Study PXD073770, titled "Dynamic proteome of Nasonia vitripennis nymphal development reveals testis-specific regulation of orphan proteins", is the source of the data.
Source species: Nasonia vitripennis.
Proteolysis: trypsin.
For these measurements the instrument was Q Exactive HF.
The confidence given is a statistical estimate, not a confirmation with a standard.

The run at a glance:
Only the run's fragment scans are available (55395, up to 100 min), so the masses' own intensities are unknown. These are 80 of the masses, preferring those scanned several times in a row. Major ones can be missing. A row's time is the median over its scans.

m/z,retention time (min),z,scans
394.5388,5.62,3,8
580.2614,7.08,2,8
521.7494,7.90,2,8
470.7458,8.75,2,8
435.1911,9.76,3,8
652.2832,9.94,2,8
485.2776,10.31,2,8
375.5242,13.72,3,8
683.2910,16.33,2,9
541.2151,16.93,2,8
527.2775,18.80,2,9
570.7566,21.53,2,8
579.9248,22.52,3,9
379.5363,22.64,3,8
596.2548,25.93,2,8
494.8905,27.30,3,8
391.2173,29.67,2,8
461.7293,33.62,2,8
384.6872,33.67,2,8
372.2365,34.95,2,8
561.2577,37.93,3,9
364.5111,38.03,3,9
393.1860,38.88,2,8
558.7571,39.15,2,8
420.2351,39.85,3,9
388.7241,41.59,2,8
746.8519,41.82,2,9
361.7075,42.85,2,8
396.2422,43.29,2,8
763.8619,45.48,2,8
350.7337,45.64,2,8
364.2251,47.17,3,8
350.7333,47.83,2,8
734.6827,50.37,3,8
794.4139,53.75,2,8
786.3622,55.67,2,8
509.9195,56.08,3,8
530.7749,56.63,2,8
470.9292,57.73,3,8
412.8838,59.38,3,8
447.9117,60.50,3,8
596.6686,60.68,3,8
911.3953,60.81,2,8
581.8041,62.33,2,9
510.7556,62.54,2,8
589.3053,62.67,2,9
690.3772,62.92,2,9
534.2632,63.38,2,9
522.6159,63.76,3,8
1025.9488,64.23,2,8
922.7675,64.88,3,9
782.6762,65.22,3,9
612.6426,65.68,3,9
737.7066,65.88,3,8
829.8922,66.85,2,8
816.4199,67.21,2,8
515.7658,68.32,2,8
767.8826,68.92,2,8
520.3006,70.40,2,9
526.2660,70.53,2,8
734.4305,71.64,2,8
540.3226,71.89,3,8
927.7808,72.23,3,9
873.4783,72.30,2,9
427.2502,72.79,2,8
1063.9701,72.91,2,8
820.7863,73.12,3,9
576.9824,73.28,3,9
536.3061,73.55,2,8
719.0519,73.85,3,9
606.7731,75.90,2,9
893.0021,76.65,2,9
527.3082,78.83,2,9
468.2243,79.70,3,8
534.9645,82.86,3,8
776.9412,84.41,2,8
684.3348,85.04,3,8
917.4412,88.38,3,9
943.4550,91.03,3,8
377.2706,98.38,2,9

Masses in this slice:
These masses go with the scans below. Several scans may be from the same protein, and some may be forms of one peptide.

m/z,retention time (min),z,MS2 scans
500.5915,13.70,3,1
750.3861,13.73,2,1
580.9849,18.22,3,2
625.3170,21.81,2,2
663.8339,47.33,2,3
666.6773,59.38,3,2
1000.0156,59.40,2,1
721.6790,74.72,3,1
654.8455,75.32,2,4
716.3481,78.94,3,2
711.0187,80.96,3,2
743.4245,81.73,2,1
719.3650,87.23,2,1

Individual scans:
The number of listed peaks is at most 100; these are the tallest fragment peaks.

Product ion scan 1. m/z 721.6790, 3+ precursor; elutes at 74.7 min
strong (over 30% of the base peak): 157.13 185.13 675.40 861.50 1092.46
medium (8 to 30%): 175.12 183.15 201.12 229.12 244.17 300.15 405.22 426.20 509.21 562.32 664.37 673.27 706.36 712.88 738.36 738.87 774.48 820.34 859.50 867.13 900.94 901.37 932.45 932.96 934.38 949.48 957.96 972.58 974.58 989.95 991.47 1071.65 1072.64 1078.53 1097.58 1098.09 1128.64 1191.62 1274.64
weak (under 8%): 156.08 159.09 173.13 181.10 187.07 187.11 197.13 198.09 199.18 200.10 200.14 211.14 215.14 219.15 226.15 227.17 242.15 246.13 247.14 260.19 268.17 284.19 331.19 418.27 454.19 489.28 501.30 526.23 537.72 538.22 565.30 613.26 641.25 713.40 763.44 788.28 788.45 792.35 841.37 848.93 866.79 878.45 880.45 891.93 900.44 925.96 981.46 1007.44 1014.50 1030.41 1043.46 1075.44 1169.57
Possible peptides:
#1 ALDSSDVHM[+15.9949]IEADVVM[+15.9949]GTLK 99%
Assignments: {"157.13": "a2", "185.13": "b2", "957.96": "y18-CH4SO^2", "989.95": "y18^2", "949.48": "y9", "300.15": "b3", "1078.53": "y10", "738.36": "y13^2", "201.12": "y4-NH3^2", "932.45": "y17^2", "706.36": "y13-CH4SO^2", "664.37": "y6", "1191.62": "y11", "565.30": "y5", "900.44": "y17-CH4SO^2", "878.45": "y8", "981.46": "y18-NH3^2", "763.44": "y7", "260.19": "y2", "501.30": "y5-CH4SO", "418.27": "y4"}

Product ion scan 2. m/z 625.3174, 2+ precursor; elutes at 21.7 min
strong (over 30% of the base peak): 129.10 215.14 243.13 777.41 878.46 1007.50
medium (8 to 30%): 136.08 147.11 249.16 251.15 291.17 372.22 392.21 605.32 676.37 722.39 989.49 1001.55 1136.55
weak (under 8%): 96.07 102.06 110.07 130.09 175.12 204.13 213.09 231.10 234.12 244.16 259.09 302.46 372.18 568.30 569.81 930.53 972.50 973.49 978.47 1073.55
Possible peptides:
#1 LEETTANVTSGK 99%
Assignments: {"243.13": "b2", "215.14": "a2", "1007.50": "y10", "878.46": "y9", "129.10": "y1-H2O", "777.41": "y8", "392.21": "y4", "676.37": "y7", "291.17": "y3", "605.32": "y6", "147.11": "y1", "989.49": "y10-H2O", "1136.55": "y11", "102.06": "imm E", "204.13": "y2", "372.18": "b3", "213.09": "int(ET-H2O)", "259.09": "int(EE)", "231.10": "int(ET)", "130.09": "y1-NH3"}

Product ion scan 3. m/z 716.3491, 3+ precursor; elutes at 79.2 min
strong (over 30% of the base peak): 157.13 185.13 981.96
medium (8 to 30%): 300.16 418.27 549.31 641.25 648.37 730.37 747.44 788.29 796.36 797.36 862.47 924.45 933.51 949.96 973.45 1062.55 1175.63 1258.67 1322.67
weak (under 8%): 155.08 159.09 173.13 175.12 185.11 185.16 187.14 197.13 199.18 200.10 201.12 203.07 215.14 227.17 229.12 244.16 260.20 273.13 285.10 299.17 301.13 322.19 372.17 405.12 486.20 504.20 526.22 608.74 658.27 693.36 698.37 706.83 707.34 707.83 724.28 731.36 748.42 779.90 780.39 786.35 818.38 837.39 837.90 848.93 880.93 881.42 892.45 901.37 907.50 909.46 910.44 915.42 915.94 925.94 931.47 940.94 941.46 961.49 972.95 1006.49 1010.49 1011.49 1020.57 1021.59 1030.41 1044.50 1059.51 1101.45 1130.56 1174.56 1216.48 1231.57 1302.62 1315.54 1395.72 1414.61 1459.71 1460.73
Against scan 1, the neutral mass is about 15.99 Da lighter. Shared peaks include scan 1's b2, b3, y2 and y4. Moved by the same mass: that scan's y5 to 549.31, y6 to 648.37, y7 to 747.44, y8 to 862.47, y9 to 933.51.
Possible peptides:
#1 ALDSSDVHM[+15.9949]IEADVVMGTLK 99%
Assignments: {"157.13": "a2", "185.13": "b2", "981.96": "y18^2", "949.96": "y18-CH4SO^2", "549.31": "y5", "1062.55": "y10", "730.37": "y13^2", "933.51": "y9", "648.37": "y6", "1175.63": "y11", "924.45": "y17^2", "300.16": "b3", "418.27": "y4", "862.47": "y8", "747.44": "y7", "1258.67": "y12-CH4SO", "973.45": "y18-NH3^2", "1322.67": "y12", "229.12": "int(LD)", "698.37": "y13-CH4SO^2", "779.90": "y14^2", "260.20": "y2", "892.45": "y17-CH4SO^2", "201.12": "y4-NH3^2", "972.95": "y18-H2O^2", "215.14": "int(TL)", "880.93": "y16^2", "848.93": "y16-CH4SO^2", "1459.71": "y13", "915.94": "y17-NH3^2", "187.14": "int(TL-CO)", "203.07": "int(DS)", "285.10": "int(HM[+15.9949])", "197.13": "int(TL-H2O)"}

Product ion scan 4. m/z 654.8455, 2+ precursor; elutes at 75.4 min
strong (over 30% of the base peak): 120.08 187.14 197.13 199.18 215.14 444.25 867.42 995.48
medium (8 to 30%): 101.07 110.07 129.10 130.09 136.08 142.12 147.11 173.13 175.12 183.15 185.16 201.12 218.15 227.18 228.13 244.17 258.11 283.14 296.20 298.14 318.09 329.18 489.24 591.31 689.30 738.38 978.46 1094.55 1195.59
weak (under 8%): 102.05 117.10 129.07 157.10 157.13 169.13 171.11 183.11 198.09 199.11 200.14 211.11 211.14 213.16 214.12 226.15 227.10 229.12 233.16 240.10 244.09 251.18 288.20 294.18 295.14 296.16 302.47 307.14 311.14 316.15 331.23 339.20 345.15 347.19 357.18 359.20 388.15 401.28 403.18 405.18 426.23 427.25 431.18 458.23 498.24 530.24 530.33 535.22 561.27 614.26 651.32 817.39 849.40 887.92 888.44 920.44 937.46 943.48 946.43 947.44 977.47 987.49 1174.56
Possible peptides:
#1 ITVQEFFPEAK 99%
Assignments: {"444.25": "y4", "867.42": "y7", "197.13": "b2-H2O", "120.08": "imm F", "187.14": "a2", "215.14": "b2", "995.48": "y8", "978.46": "y8-NH3", "1094.55": "y9", "738.38": "y6", "218.15": "y2", "201.12": "y2-NH3", "591.31": "y5", "228.13": "int(VQ)", "296.20": "b3-H2O", "129.10": "y1-H2O", "147.11": "y1", "298.14": "int(PEA)", "489.24": "y8-H2O^2", "130.09": "y1-NH3", "258.11": "int(QE)", "101.07": "imm Q", "1195.59": "y10", "329.18": "y3-H2O", "977.47": "y8-H2O", "200.14": "y2-H2O", "227.10": "int(PE)", "357.18": "int(VQE)", "458.23": "int(TVQE)", "102.05": "imm E", "426.23": "y4-H2O", "405.18": "int(QEF)", "498.24": "y8^2", "240.10": "int(QE-H2O)", "296.16": "y5^2", "347.19": "y3", "295.14": "int(FF)", "199.11": "int(PE-CO)"}

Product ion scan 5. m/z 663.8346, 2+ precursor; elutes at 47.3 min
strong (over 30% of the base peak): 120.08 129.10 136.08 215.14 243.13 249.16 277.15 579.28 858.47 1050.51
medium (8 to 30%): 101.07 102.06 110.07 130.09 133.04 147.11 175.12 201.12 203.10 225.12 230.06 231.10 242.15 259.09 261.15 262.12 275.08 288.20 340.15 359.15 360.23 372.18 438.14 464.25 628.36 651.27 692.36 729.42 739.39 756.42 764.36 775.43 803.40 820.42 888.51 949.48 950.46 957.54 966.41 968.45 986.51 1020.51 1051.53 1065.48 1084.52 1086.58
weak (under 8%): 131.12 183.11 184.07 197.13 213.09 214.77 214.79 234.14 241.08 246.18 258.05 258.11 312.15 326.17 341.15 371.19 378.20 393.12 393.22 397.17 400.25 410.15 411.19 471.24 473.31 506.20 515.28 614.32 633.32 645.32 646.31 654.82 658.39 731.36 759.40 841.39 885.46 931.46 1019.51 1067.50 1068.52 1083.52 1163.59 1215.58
Possible peptides:
#1 YLTEQIDAM[+15.9949]VK 99%
Assignments: {"249.16": "a2", "136.08": "imm Y", "1050.51": "y9", "129.10": "y1-H2O", "277.15": "b2", "579.28": "y5", "986.51": "y9-CH4SO", "692.36": "y6", "464.25": "y4", "820.42": "y7", "147.11": "y1", "803.40": "y7-NH3", "359.15": "int(TEQ)", "628.36": "y6-CH4SO", "102.06": "imm E", "130.09": "y1-NH3", "756.42": "y7-CH4SO", "101.07": "imm Q", "378.20": "b3", "393.22": "y3", "371.19": "int(EQI)", "515.28": "y5-CH4SO", "885.46": "y8-CH4SO", "341.15": "int(TEQ-H2O)", "400.25": "y4-CH4SO", "931.46": "y8-H2O", "246.18": "y2", "731.36": "b6-NH3", "1163.59": "y10"}

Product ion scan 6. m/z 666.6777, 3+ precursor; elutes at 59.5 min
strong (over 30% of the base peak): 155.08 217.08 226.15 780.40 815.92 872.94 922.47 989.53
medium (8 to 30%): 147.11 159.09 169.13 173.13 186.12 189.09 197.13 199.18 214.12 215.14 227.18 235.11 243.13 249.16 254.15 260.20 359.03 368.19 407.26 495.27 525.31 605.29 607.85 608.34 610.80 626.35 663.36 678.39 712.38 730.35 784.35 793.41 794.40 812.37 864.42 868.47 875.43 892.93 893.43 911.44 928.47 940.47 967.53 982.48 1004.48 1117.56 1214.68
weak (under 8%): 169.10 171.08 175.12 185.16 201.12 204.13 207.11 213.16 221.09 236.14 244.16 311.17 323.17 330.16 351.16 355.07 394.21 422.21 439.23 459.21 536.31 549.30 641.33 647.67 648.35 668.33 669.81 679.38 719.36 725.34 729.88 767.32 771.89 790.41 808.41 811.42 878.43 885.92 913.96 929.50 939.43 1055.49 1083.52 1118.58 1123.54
Possible peptides:
#1 GPVNATDEPKPVDAAEFLK 99%
Assignments: {"155.08": "b2", "989.53": "y9", "872.94": "y16^2", "226.15": "a3", "217.08": "int(TD)", "780.40": "y14^2", "922.47": "y17^2", "815.92": "y15^2", "147.11": "y1", "1214.68": "y11", "169.13": "int(PV-CO)", "186.12": "int(VN-CO)", "254.15": "b3", "793.41": "y7", "189.09": "int(TD-CO)", "678.39": "y6", "864.42": "y16-NH3^2", "197.13": "int(PV)", "663.36": "y12-H2O^2", "260.20": "y2", "407.26": "y3", "607.85": "y11^2", "214.12": "int(VN)", "495.27": "y9^2", "368.19": "b4", "608.34": "int(PKPVDA)", "729.88": "y13^2", "767.32": "b8-NH3", "422.21": "b5-NH3", "311.17": "int(PVN)", "913.96": "y17-NH3^2", "439.23": "b5", "536.31": "y4", "771.89": "y14-NH3^2", "204.13": "y3^2", "236.14": "b3-H2O", "351.16": "b4-NH3", "647.67": "y18^3"}

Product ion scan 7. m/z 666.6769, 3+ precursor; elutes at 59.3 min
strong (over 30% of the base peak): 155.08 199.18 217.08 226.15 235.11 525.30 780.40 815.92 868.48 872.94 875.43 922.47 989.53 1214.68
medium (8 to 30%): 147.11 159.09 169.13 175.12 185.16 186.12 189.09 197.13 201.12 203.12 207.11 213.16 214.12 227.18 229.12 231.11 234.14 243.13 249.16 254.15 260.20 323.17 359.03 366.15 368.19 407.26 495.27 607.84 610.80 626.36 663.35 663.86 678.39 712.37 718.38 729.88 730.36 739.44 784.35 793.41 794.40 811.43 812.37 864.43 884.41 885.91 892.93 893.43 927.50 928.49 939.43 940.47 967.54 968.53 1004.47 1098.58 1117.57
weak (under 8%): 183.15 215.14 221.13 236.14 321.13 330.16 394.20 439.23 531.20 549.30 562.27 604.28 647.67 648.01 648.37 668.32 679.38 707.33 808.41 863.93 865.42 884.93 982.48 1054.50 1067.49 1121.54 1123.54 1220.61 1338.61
Same precursor as scan 6 and at about the same time. Shared peaks include scan 6's y11, y11^2, y13^2, y14^2, y15^2, y16^2, y17^2 and y18^3.
Possible peptides:
#1 GPVNATDEPKPVDAAEFLK 99%
Assignments: {"872.94": "y16^2", "155.08": "b2", "989.53": "y9", "226.15": "a3", "922.47": "y17^2", "217.08": "int(TD)", "780.40": "y14^2", "815.92": "y15^2", "1214.68": "y11", "147.11": "y1", "254.15": "b3", "169.13": "int(PV-CO)", "186.12": "int(VN-CO)", "793.41": "y7", "189.09": "int(TD-CO)", "678.39": "y6", "260.20": "y2", "197.13": "int(PV)", "495.27": "y9^2", "729.88": "y13^2", "407.26": "y3", "607.84": "y11^2", "663.35": "y12-H2O^2", "368.19": "b4", "214.12": "int(VN)", "864.43": "y16-NH3^2", "784.35": "b8", "647.67": "y18^3", "236.14": "b3-H2O", "439.23": "b5", "863.93": "y16-H2O^2"}

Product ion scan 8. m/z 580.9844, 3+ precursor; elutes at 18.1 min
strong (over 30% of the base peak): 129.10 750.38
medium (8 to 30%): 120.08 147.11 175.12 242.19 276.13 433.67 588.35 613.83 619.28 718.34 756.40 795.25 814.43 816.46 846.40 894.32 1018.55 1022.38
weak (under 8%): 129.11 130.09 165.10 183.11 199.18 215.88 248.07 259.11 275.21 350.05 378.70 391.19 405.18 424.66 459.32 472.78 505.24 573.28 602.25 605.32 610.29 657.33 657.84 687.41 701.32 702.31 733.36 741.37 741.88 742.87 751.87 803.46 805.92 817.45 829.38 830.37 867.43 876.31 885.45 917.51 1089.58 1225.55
Possible peptides:
#1 IKWSHATNSQEALKK 99%
Assignments: {"129.10": "y1-H2O", "750.38": "y13^2", "814.43": "y14^2", "1018.55": "y9", "242.19": "b2", "613.83": "y11^2", "147.11": "y1", "803.46": "y7", "1089.58": "y10", "275.21": "y2", "459.32": "y4", "741.37": "y13-H2O^2", "805.92": "y14-NH3^2", "130.09": "y1-NH3", "605.32": "y11-NH3^2", "917.51": "y8"}
Probably co-isolated: SC[+57.0215]YHC[+57.0215]SVQVNNSER (3+, m/z 580.58): y1 175.12, b2 248.07, y3 391.19, y4 505.24, y5 619.28, y6 718.34, b6 795.25, y7 846.40, b7 894.32, b8 1022.38

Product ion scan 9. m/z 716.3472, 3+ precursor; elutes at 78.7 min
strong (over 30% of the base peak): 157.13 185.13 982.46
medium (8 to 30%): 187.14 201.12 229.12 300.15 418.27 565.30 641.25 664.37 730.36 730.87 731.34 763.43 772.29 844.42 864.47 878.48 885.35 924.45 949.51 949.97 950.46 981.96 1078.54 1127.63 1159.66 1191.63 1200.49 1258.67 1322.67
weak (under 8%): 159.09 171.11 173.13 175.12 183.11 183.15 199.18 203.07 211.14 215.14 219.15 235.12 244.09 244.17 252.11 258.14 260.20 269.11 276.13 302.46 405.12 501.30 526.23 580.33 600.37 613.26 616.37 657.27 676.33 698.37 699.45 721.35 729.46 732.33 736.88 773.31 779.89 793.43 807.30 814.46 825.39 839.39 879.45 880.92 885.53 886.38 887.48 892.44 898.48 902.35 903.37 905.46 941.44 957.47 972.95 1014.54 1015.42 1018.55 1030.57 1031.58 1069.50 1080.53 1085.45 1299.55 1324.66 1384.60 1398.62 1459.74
The same precursor as scan 3. A modification may sit on another residue here, which would move the fragments between the two sites. Recurring here: that scan's y4, y12, y13, y13^2, y14^2, y16^2, y17^2 and y18^2.
Possible peptides:
#1 ALDSSDVHMIEADVVM[+15.9949]GTLK 99%
Assignments: {"157.13": "a2", "185.13": "b2", "982.46": "y18^2 13C", "981.96": "y18^2", "1191.63": "y11", "300.15": "b3", "1078.54": "y10", "229.12": "int(LD)", "664.37": "y6", "730.36": "y13^2", "1322.67": "y12", "949.51": "y9", "565.30": "y5", "924.45": "y17^2", "201.12": "y4-NH3^2", "187.14": "int(TL-CO)", "1127.63": "y11-CH4SO", "878.48": "y8", "763.43": "y7", "1258.67": "y12-CH4SO", "418.27": "y4", "1014.54": "y10-CH4SO", "405.12": "int(DSSD)", "1459.74": "y13", "600.37": "y6-CH4SO", "1384.60": "b13", "892.44": "y17-CH4SO^2", "972.95": "y18-H2O^2", "501.30": "y5-CH4SO", "269.11": "int(HM)", "814.46": "y8-CH4SO", "203.07": "int(DS)", "1069.50": "b10", "698.37": "y13-CH4SO^2", "215.14": "int(TL)", "880.92": "y16^2", "260.20": "y2", "779.89": "y14^2"}

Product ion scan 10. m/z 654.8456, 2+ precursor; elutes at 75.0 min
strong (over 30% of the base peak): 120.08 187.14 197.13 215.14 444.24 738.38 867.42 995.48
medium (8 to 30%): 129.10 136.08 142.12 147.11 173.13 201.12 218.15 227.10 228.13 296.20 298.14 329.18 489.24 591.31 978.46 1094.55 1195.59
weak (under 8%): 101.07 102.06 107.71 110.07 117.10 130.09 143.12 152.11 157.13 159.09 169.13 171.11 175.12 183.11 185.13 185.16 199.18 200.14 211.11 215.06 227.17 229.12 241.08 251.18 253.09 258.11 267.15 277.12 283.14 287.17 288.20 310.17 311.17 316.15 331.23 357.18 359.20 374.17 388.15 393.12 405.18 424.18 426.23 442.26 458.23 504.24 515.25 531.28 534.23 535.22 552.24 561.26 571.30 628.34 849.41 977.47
The same precursor as scan 4 and at about the same time. Shared peaks include scan 4's y2, y4, y5, y6, y7, y8, y9 and y10.
Possible peptides:
#1 ITVQEFFPEAK 99%
Assignments: {"444.24": "y4", "867.42": "y7", "197.13": "b2-H2O", "215.14": "b2", "187.14": "a2", "995.48": "y8", "738.38": "y6", "120.08": "imm F", "978.46": "y8-NH3", "1094.55": "y9", "218.15": "y2", "591.31": "y5", "228.13": "int(VQ)", "296.20": "b3-H2O", "489.24": "y8-H2O^2", "129.10": "y1-H2O", "1195.59": "y10", "147.11": "y1", "201.12": "y2-NH3", "298.14": "int(PEA)", "329.18": "y3-H2O", "227.10": "int(PE)", "101.07": "imm Q", "977.47": "y8-H2O", "200.14": "y2-H2O", "258.11": "int(QE)", "130.09": "y1-NH3", "357.18": "int(VQE)", "849.41": "y7-H2O", "426.23": "y4-H2O", "405.18": "int(QEF)", "458.23": "int(TVQE)", "102.06": "imm E", "552.24": "int(QEFF)", "374.17": "int(FPE)", "504.24": "int(VQEF)", "277.12": "int(EF)", "442.26": "b4", "424.18": "int(EFF)", "571.30": "b5"}

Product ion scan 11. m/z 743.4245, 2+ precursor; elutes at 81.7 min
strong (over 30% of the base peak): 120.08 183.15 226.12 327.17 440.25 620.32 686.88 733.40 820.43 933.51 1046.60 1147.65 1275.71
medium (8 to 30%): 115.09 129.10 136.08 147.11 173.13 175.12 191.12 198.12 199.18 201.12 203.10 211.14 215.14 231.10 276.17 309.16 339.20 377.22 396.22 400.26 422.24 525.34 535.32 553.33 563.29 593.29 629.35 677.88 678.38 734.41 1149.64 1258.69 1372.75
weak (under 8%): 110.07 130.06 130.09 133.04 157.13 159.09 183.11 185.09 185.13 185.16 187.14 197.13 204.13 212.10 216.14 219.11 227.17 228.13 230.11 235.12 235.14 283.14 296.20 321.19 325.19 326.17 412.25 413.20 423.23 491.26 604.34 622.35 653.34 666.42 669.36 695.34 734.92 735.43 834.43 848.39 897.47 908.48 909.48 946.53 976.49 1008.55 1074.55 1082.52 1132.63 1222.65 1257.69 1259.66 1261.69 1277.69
Possible peptides:
#1 LPQTLLSIGWTTR 99%
Assignments: {"933.51": "y8", "820.43": "y7", "1147.65": "y10", "226.12": "int(PQ)", "620.32": "y5", "1046.60": "y9", "686.88": "y12^2", "1275.71": "y11", "440.25": "b4", "327.17": "int(PQT)", "183.15": "a2", "733.40": "y6", "553.33": "b5", "422.24": "b4-H2O", "211.14": "b2", "678.38": "y12-H2O^2 13C", "309.16": "int(PQT-H2O)", "677.88": "y12-H2O^2", "734.41": "p-H2O^2", "276.17": "y2", "175.12": "y1", "203.10": "int(TT)", "563.29": "y4", "377.22": "y3", "535.32": "b5-H2O", "201.12": "int(LS)", "1258.69": "y11-NH3", "629.35": "y11-H2O^2", "199.18": "int(LL-CO)", "198.12": "int(PQ-CO)", "339.20": "b3", "173.13": "int(LS-CO)", "215.14": "int(TL)", "1372.75": "y12", "412.25": "a4", "321.19": "b3-H2O", "185.09": "int(TT-H2O)", "159.09": "imm W", "230.11": "int(QT)", "183.11": "int(LS-H2O)", "197.13": "int(TL-H2O)", "212.10": "int(QT-H2O)", "1257.69": "y11-H2O", "227.17": "int(LL)", "187.14": "int(TL-CO)", "666.42": "b6", "423.23": "b4-NH3"}

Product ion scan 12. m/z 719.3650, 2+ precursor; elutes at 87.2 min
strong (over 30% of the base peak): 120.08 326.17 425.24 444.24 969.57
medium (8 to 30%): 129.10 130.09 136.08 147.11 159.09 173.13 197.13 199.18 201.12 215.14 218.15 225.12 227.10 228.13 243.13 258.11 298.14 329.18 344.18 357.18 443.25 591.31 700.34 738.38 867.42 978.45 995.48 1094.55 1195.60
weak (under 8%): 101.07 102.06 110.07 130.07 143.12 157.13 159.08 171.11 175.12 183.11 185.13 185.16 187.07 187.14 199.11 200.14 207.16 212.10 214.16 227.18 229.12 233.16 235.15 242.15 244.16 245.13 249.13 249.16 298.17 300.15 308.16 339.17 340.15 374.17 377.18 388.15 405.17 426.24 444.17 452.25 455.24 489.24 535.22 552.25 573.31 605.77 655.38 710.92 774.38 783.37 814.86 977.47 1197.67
Against scan 10, this peptide measures about 129.04 Da heavier. Shared peaks include scan 10's y2, y4, y5, y6, y7, y8, y9 and y10. Moved by the same mass: scan 10's b2 to 344.18 (b3 here).
Possible peptides:
#1 [+42.0106]-SITVQEFFPEAK 99%
Assignments: {"444.24": "y4", "326.17": "b3-H2O", "120.08": "imm F", "425.24": "b4-H2O", "225.12": "b2-H2O", "995.48": "y8", "218.15": "y2", "867.42": "y7", "344.18": "b3", "978.45": "y8-NH3", "738.38": "y6", "591.31": "y5", "129.10": "y1-H2O", "243.13": "b2", "201.12": "y2-NH3", "147.11": "y1", "1094.55": "y9", "443.25": "b4", "298.14": "int(PEA)", "227.10": "int(PE)", "1195.60": "y10", "357.18": "int(VQE)", "258.11": "int(QE)", "329.18": "y3-H2O", "228.13": "int(VQ)", "215.14": "a2", "130.09": "y1-NH3", "405.17": "int(QEF)", "339.17": "int(VQE-H2O)", "426.24": "y4-H2O", "977.47": "b8-NH3", "101.07": "imm Q", "489.24": "y8-H2O^2", "199.11": "int(PE-CO)", "200.14": "y2-H2O", "374.17": "int(FPE)", "102.06": "a1", "573.31": "y5-H2O", "552.25": "int(QEFF)", "245.13": "int(FP)"}

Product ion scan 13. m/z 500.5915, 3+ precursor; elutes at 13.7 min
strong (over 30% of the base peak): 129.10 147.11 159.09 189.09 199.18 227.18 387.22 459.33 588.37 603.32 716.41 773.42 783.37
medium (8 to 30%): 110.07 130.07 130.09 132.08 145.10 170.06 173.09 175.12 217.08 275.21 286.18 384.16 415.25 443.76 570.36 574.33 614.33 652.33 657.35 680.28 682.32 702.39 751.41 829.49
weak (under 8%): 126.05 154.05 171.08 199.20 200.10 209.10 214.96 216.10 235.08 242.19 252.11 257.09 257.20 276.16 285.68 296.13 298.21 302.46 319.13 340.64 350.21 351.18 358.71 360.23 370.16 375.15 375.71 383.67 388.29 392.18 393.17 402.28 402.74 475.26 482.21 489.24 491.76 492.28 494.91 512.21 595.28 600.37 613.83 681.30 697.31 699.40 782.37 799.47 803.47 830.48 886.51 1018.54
Compared with scan 8, this peptide measures about 241.18 Da lighter. Shared peaks include scan 8's y1, y2, y4, y7, y9 and y11^2.
Possible peptides:
#1 WSHATNSQEALKK 99%
Assignments: {"129.10": "y1-H2O", "159.09": "imm W", "588.37": "y5", "147.11": "y1", "459.33": "y4", "130.09": "y1-NH3", "275.21": "y2", "680.28": "b6-NH3", "570.36": "y5-H2O", "384.16": "b7-NH3^2", "286.18": "y5-NH3^2", "110.07": "imm H", "388.29": "y3", "482.21": "b4", "699.40": "y6-NH3", "613.83": "y11^2", "803.47": "y7", "494.91": "p-NH3^3", "697.31": "b6", "1018.54": "y9", "350.21": "y6-NH3^2", "285.68": "y5-H2O^2", "257.20": "y2-H2O", "340.64": "b6-NH3^2", "383.67": "b7-H2O^2", "296.13": "int(SHA)", "512.21": "b9-H2O^2"}

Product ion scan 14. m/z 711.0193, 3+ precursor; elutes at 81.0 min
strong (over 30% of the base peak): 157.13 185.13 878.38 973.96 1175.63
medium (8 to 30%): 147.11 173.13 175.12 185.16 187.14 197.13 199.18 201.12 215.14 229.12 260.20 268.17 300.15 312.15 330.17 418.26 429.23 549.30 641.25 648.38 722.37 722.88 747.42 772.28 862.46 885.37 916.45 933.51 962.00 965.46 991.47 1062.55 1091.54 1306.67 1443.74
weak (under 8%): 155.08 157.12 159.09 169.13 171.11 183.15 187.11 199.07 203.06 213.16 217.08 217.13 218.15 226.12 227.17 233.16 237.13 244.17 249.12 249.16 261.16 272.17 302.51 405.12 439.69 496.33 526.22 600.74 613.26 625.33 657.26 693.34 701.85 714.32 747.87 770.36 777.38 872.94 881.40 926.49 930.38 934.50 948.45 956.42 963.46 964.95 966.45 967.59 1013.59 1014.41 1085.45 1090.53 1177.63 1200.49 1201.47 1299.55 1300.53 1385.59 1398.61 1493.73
Relative to scan 9, this peptide measures about 15.98 Da lighter. Recurring here: that scan's b2, b3, y2 and y4. Moved by the same mass: scan 9's y6 to 648.38, y9 to 933.51, y10 to 1062.55, y11 to 1175.63, y12 to 1306.67.
Possible peptides:
#1 ALDSSDVHMIEADVVMGTLK 99%
Assignments: {"157.13": "a2", "973.96": "y18^2", "185.13": "b2", "1175.63": "y11", "1062.55": "y10", "1306.67": "y12", "549.30": "y5", "722.37": "y13^2", "147.11": "y1", "916.45": "y17^2", "648.38": "y6", "933.51": "y9", "300.15": "b3", "418.26": "y4", "965.46": "y18-NH3^2", "215.14": "int(TL)", "201.12": "y4-NH3^2", "862.46": "y8", "1443.74": "y13", "229.12": "int(LD)", "197.13": "int(TL-H2O)", "260.20": "y2", "187.14": "int(TL-CO)", "405.12": "int(DSSD)", "964.95": "y18-H2O^2", "956.42": "b9", "203.06": "int(DS)", "872.94": "y16^2", "237.13": "int(VH)"}

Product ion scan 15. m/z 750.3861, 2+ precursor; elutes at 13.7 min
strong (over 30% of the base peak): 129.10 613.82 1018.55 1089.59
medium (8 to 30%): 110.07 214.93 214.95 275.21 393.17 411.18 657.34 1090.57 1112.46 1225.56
Same neutral mass as scan 13, at another charge and at about the same time. Recurring here: scan 13's y2, y9 and y11^2.
Possible peptides:
#1 WSHATNSQEALKK 99%
Assignments: {"613.82": "y11^2", "1018.55": "y9", "129.10": "y1-H2O", "1089.59": "y10", "1112.46": "b10", "411.18": "b3", "393.17": "b3-H2O", "1225.56": "b11", "657.34": "y12^2", "275.21": "y2", "110.07": "imm H"}

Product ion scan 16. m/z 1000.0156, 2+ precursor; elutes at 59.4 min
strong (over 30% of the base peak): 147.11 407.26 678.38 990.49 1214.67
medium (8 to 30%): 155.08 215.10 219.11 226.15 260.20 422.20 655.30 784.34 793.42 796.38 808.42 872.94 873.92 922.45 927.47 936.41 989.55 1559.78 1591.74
Possible peptides:
#1 GPVNATDEPKPVDAAEFLK picked at isotope +1 99%
Assignments: {"1214.67": "y11", "990.49": "p-H2O^2", "678.38": "y6", "147.11": "y1", "407.26": "y3", "1559.78": "y14", "215.10": "int(VD)", "989.55": "y9", "1591.74": "b16", "655.30": "b7", "260.20": "y2", "872.94": "y16^2", "155.08": "b2", "784.34": "b8", "796.38": "b16^2", "793.42": "y7", "422.20": "b5-NH3", "226.15": "a3"}

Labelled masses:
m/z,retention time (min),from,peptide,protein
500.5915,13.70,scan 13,WSHATNSQEALKK,Menorin-like domain-containing protein (A0A7M7ILL9)
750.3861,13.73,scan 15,WSHATNSQEALKK,Menorin-like domain-containing protein (A0A7M7ILL9)
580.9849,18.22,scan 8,IKWSHATNSQEALKK,Menorin-like domain-containing protein (A0A7M7ILL9)
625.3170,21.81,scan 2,LEETTANVTSGK,Menorin-like domain-containing protein (A0A7M7ILL9)
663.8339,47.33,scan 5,YLTEQIDAM[+15.9949]VK,Menorin-like domain-containing protein (A0A7M7ILL9)
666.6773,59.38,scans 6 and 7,GPVNATDEPKPVDAAEFLK,Menorin-like domain-containing protein (A0A7M7ILL9)
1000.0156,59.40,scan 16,GPVNATDEPKPVDAAEFLK picked at isotope +1,Menorin-like domain-containing protein (A0A7M7ILL9)
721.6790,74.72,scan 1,ALDSSDVHM[+15.9949]IEADVVM[+15.9949]GTLK,Menorin-like domain-containing protein (A0A7M7ILL9)
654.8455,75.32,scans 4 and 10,ITVQEFFPEAK,Menorin-like domain-containing protein (A0A7M7ILL9)
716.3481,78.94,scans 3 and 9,ALDSSDVHM[+15.9949]IEADVVMGTLK,Menorin-like domain-containing protein (A0A7M7ILL9)
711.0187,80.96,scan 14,ALDSSDVHMIEADVVMGTLK,Menorin-like domain-containing protein (A0A7M7ILL9)
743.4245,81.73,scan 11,LPQTLLSIGWTTR,Menorin-like domain-containing protein (A0A7M7ILL9)
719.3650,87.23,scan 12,[+42.0106]-SITVQEFFPEAK,Menorin-like domain-containing protein (A0A7M7ILL9)

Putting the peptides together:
- Scans 1, 2, 3, 4, 5, 6, 7, 8, 9, 10, 11, 12, 13, 14, 15 and 16: 9 peptides of Menorin-like domain-containing protein (100115541, A0A7M7ILL9). These scans cover residues 21-32, 38-72, 147-165 and 170-205 of its 315 residues.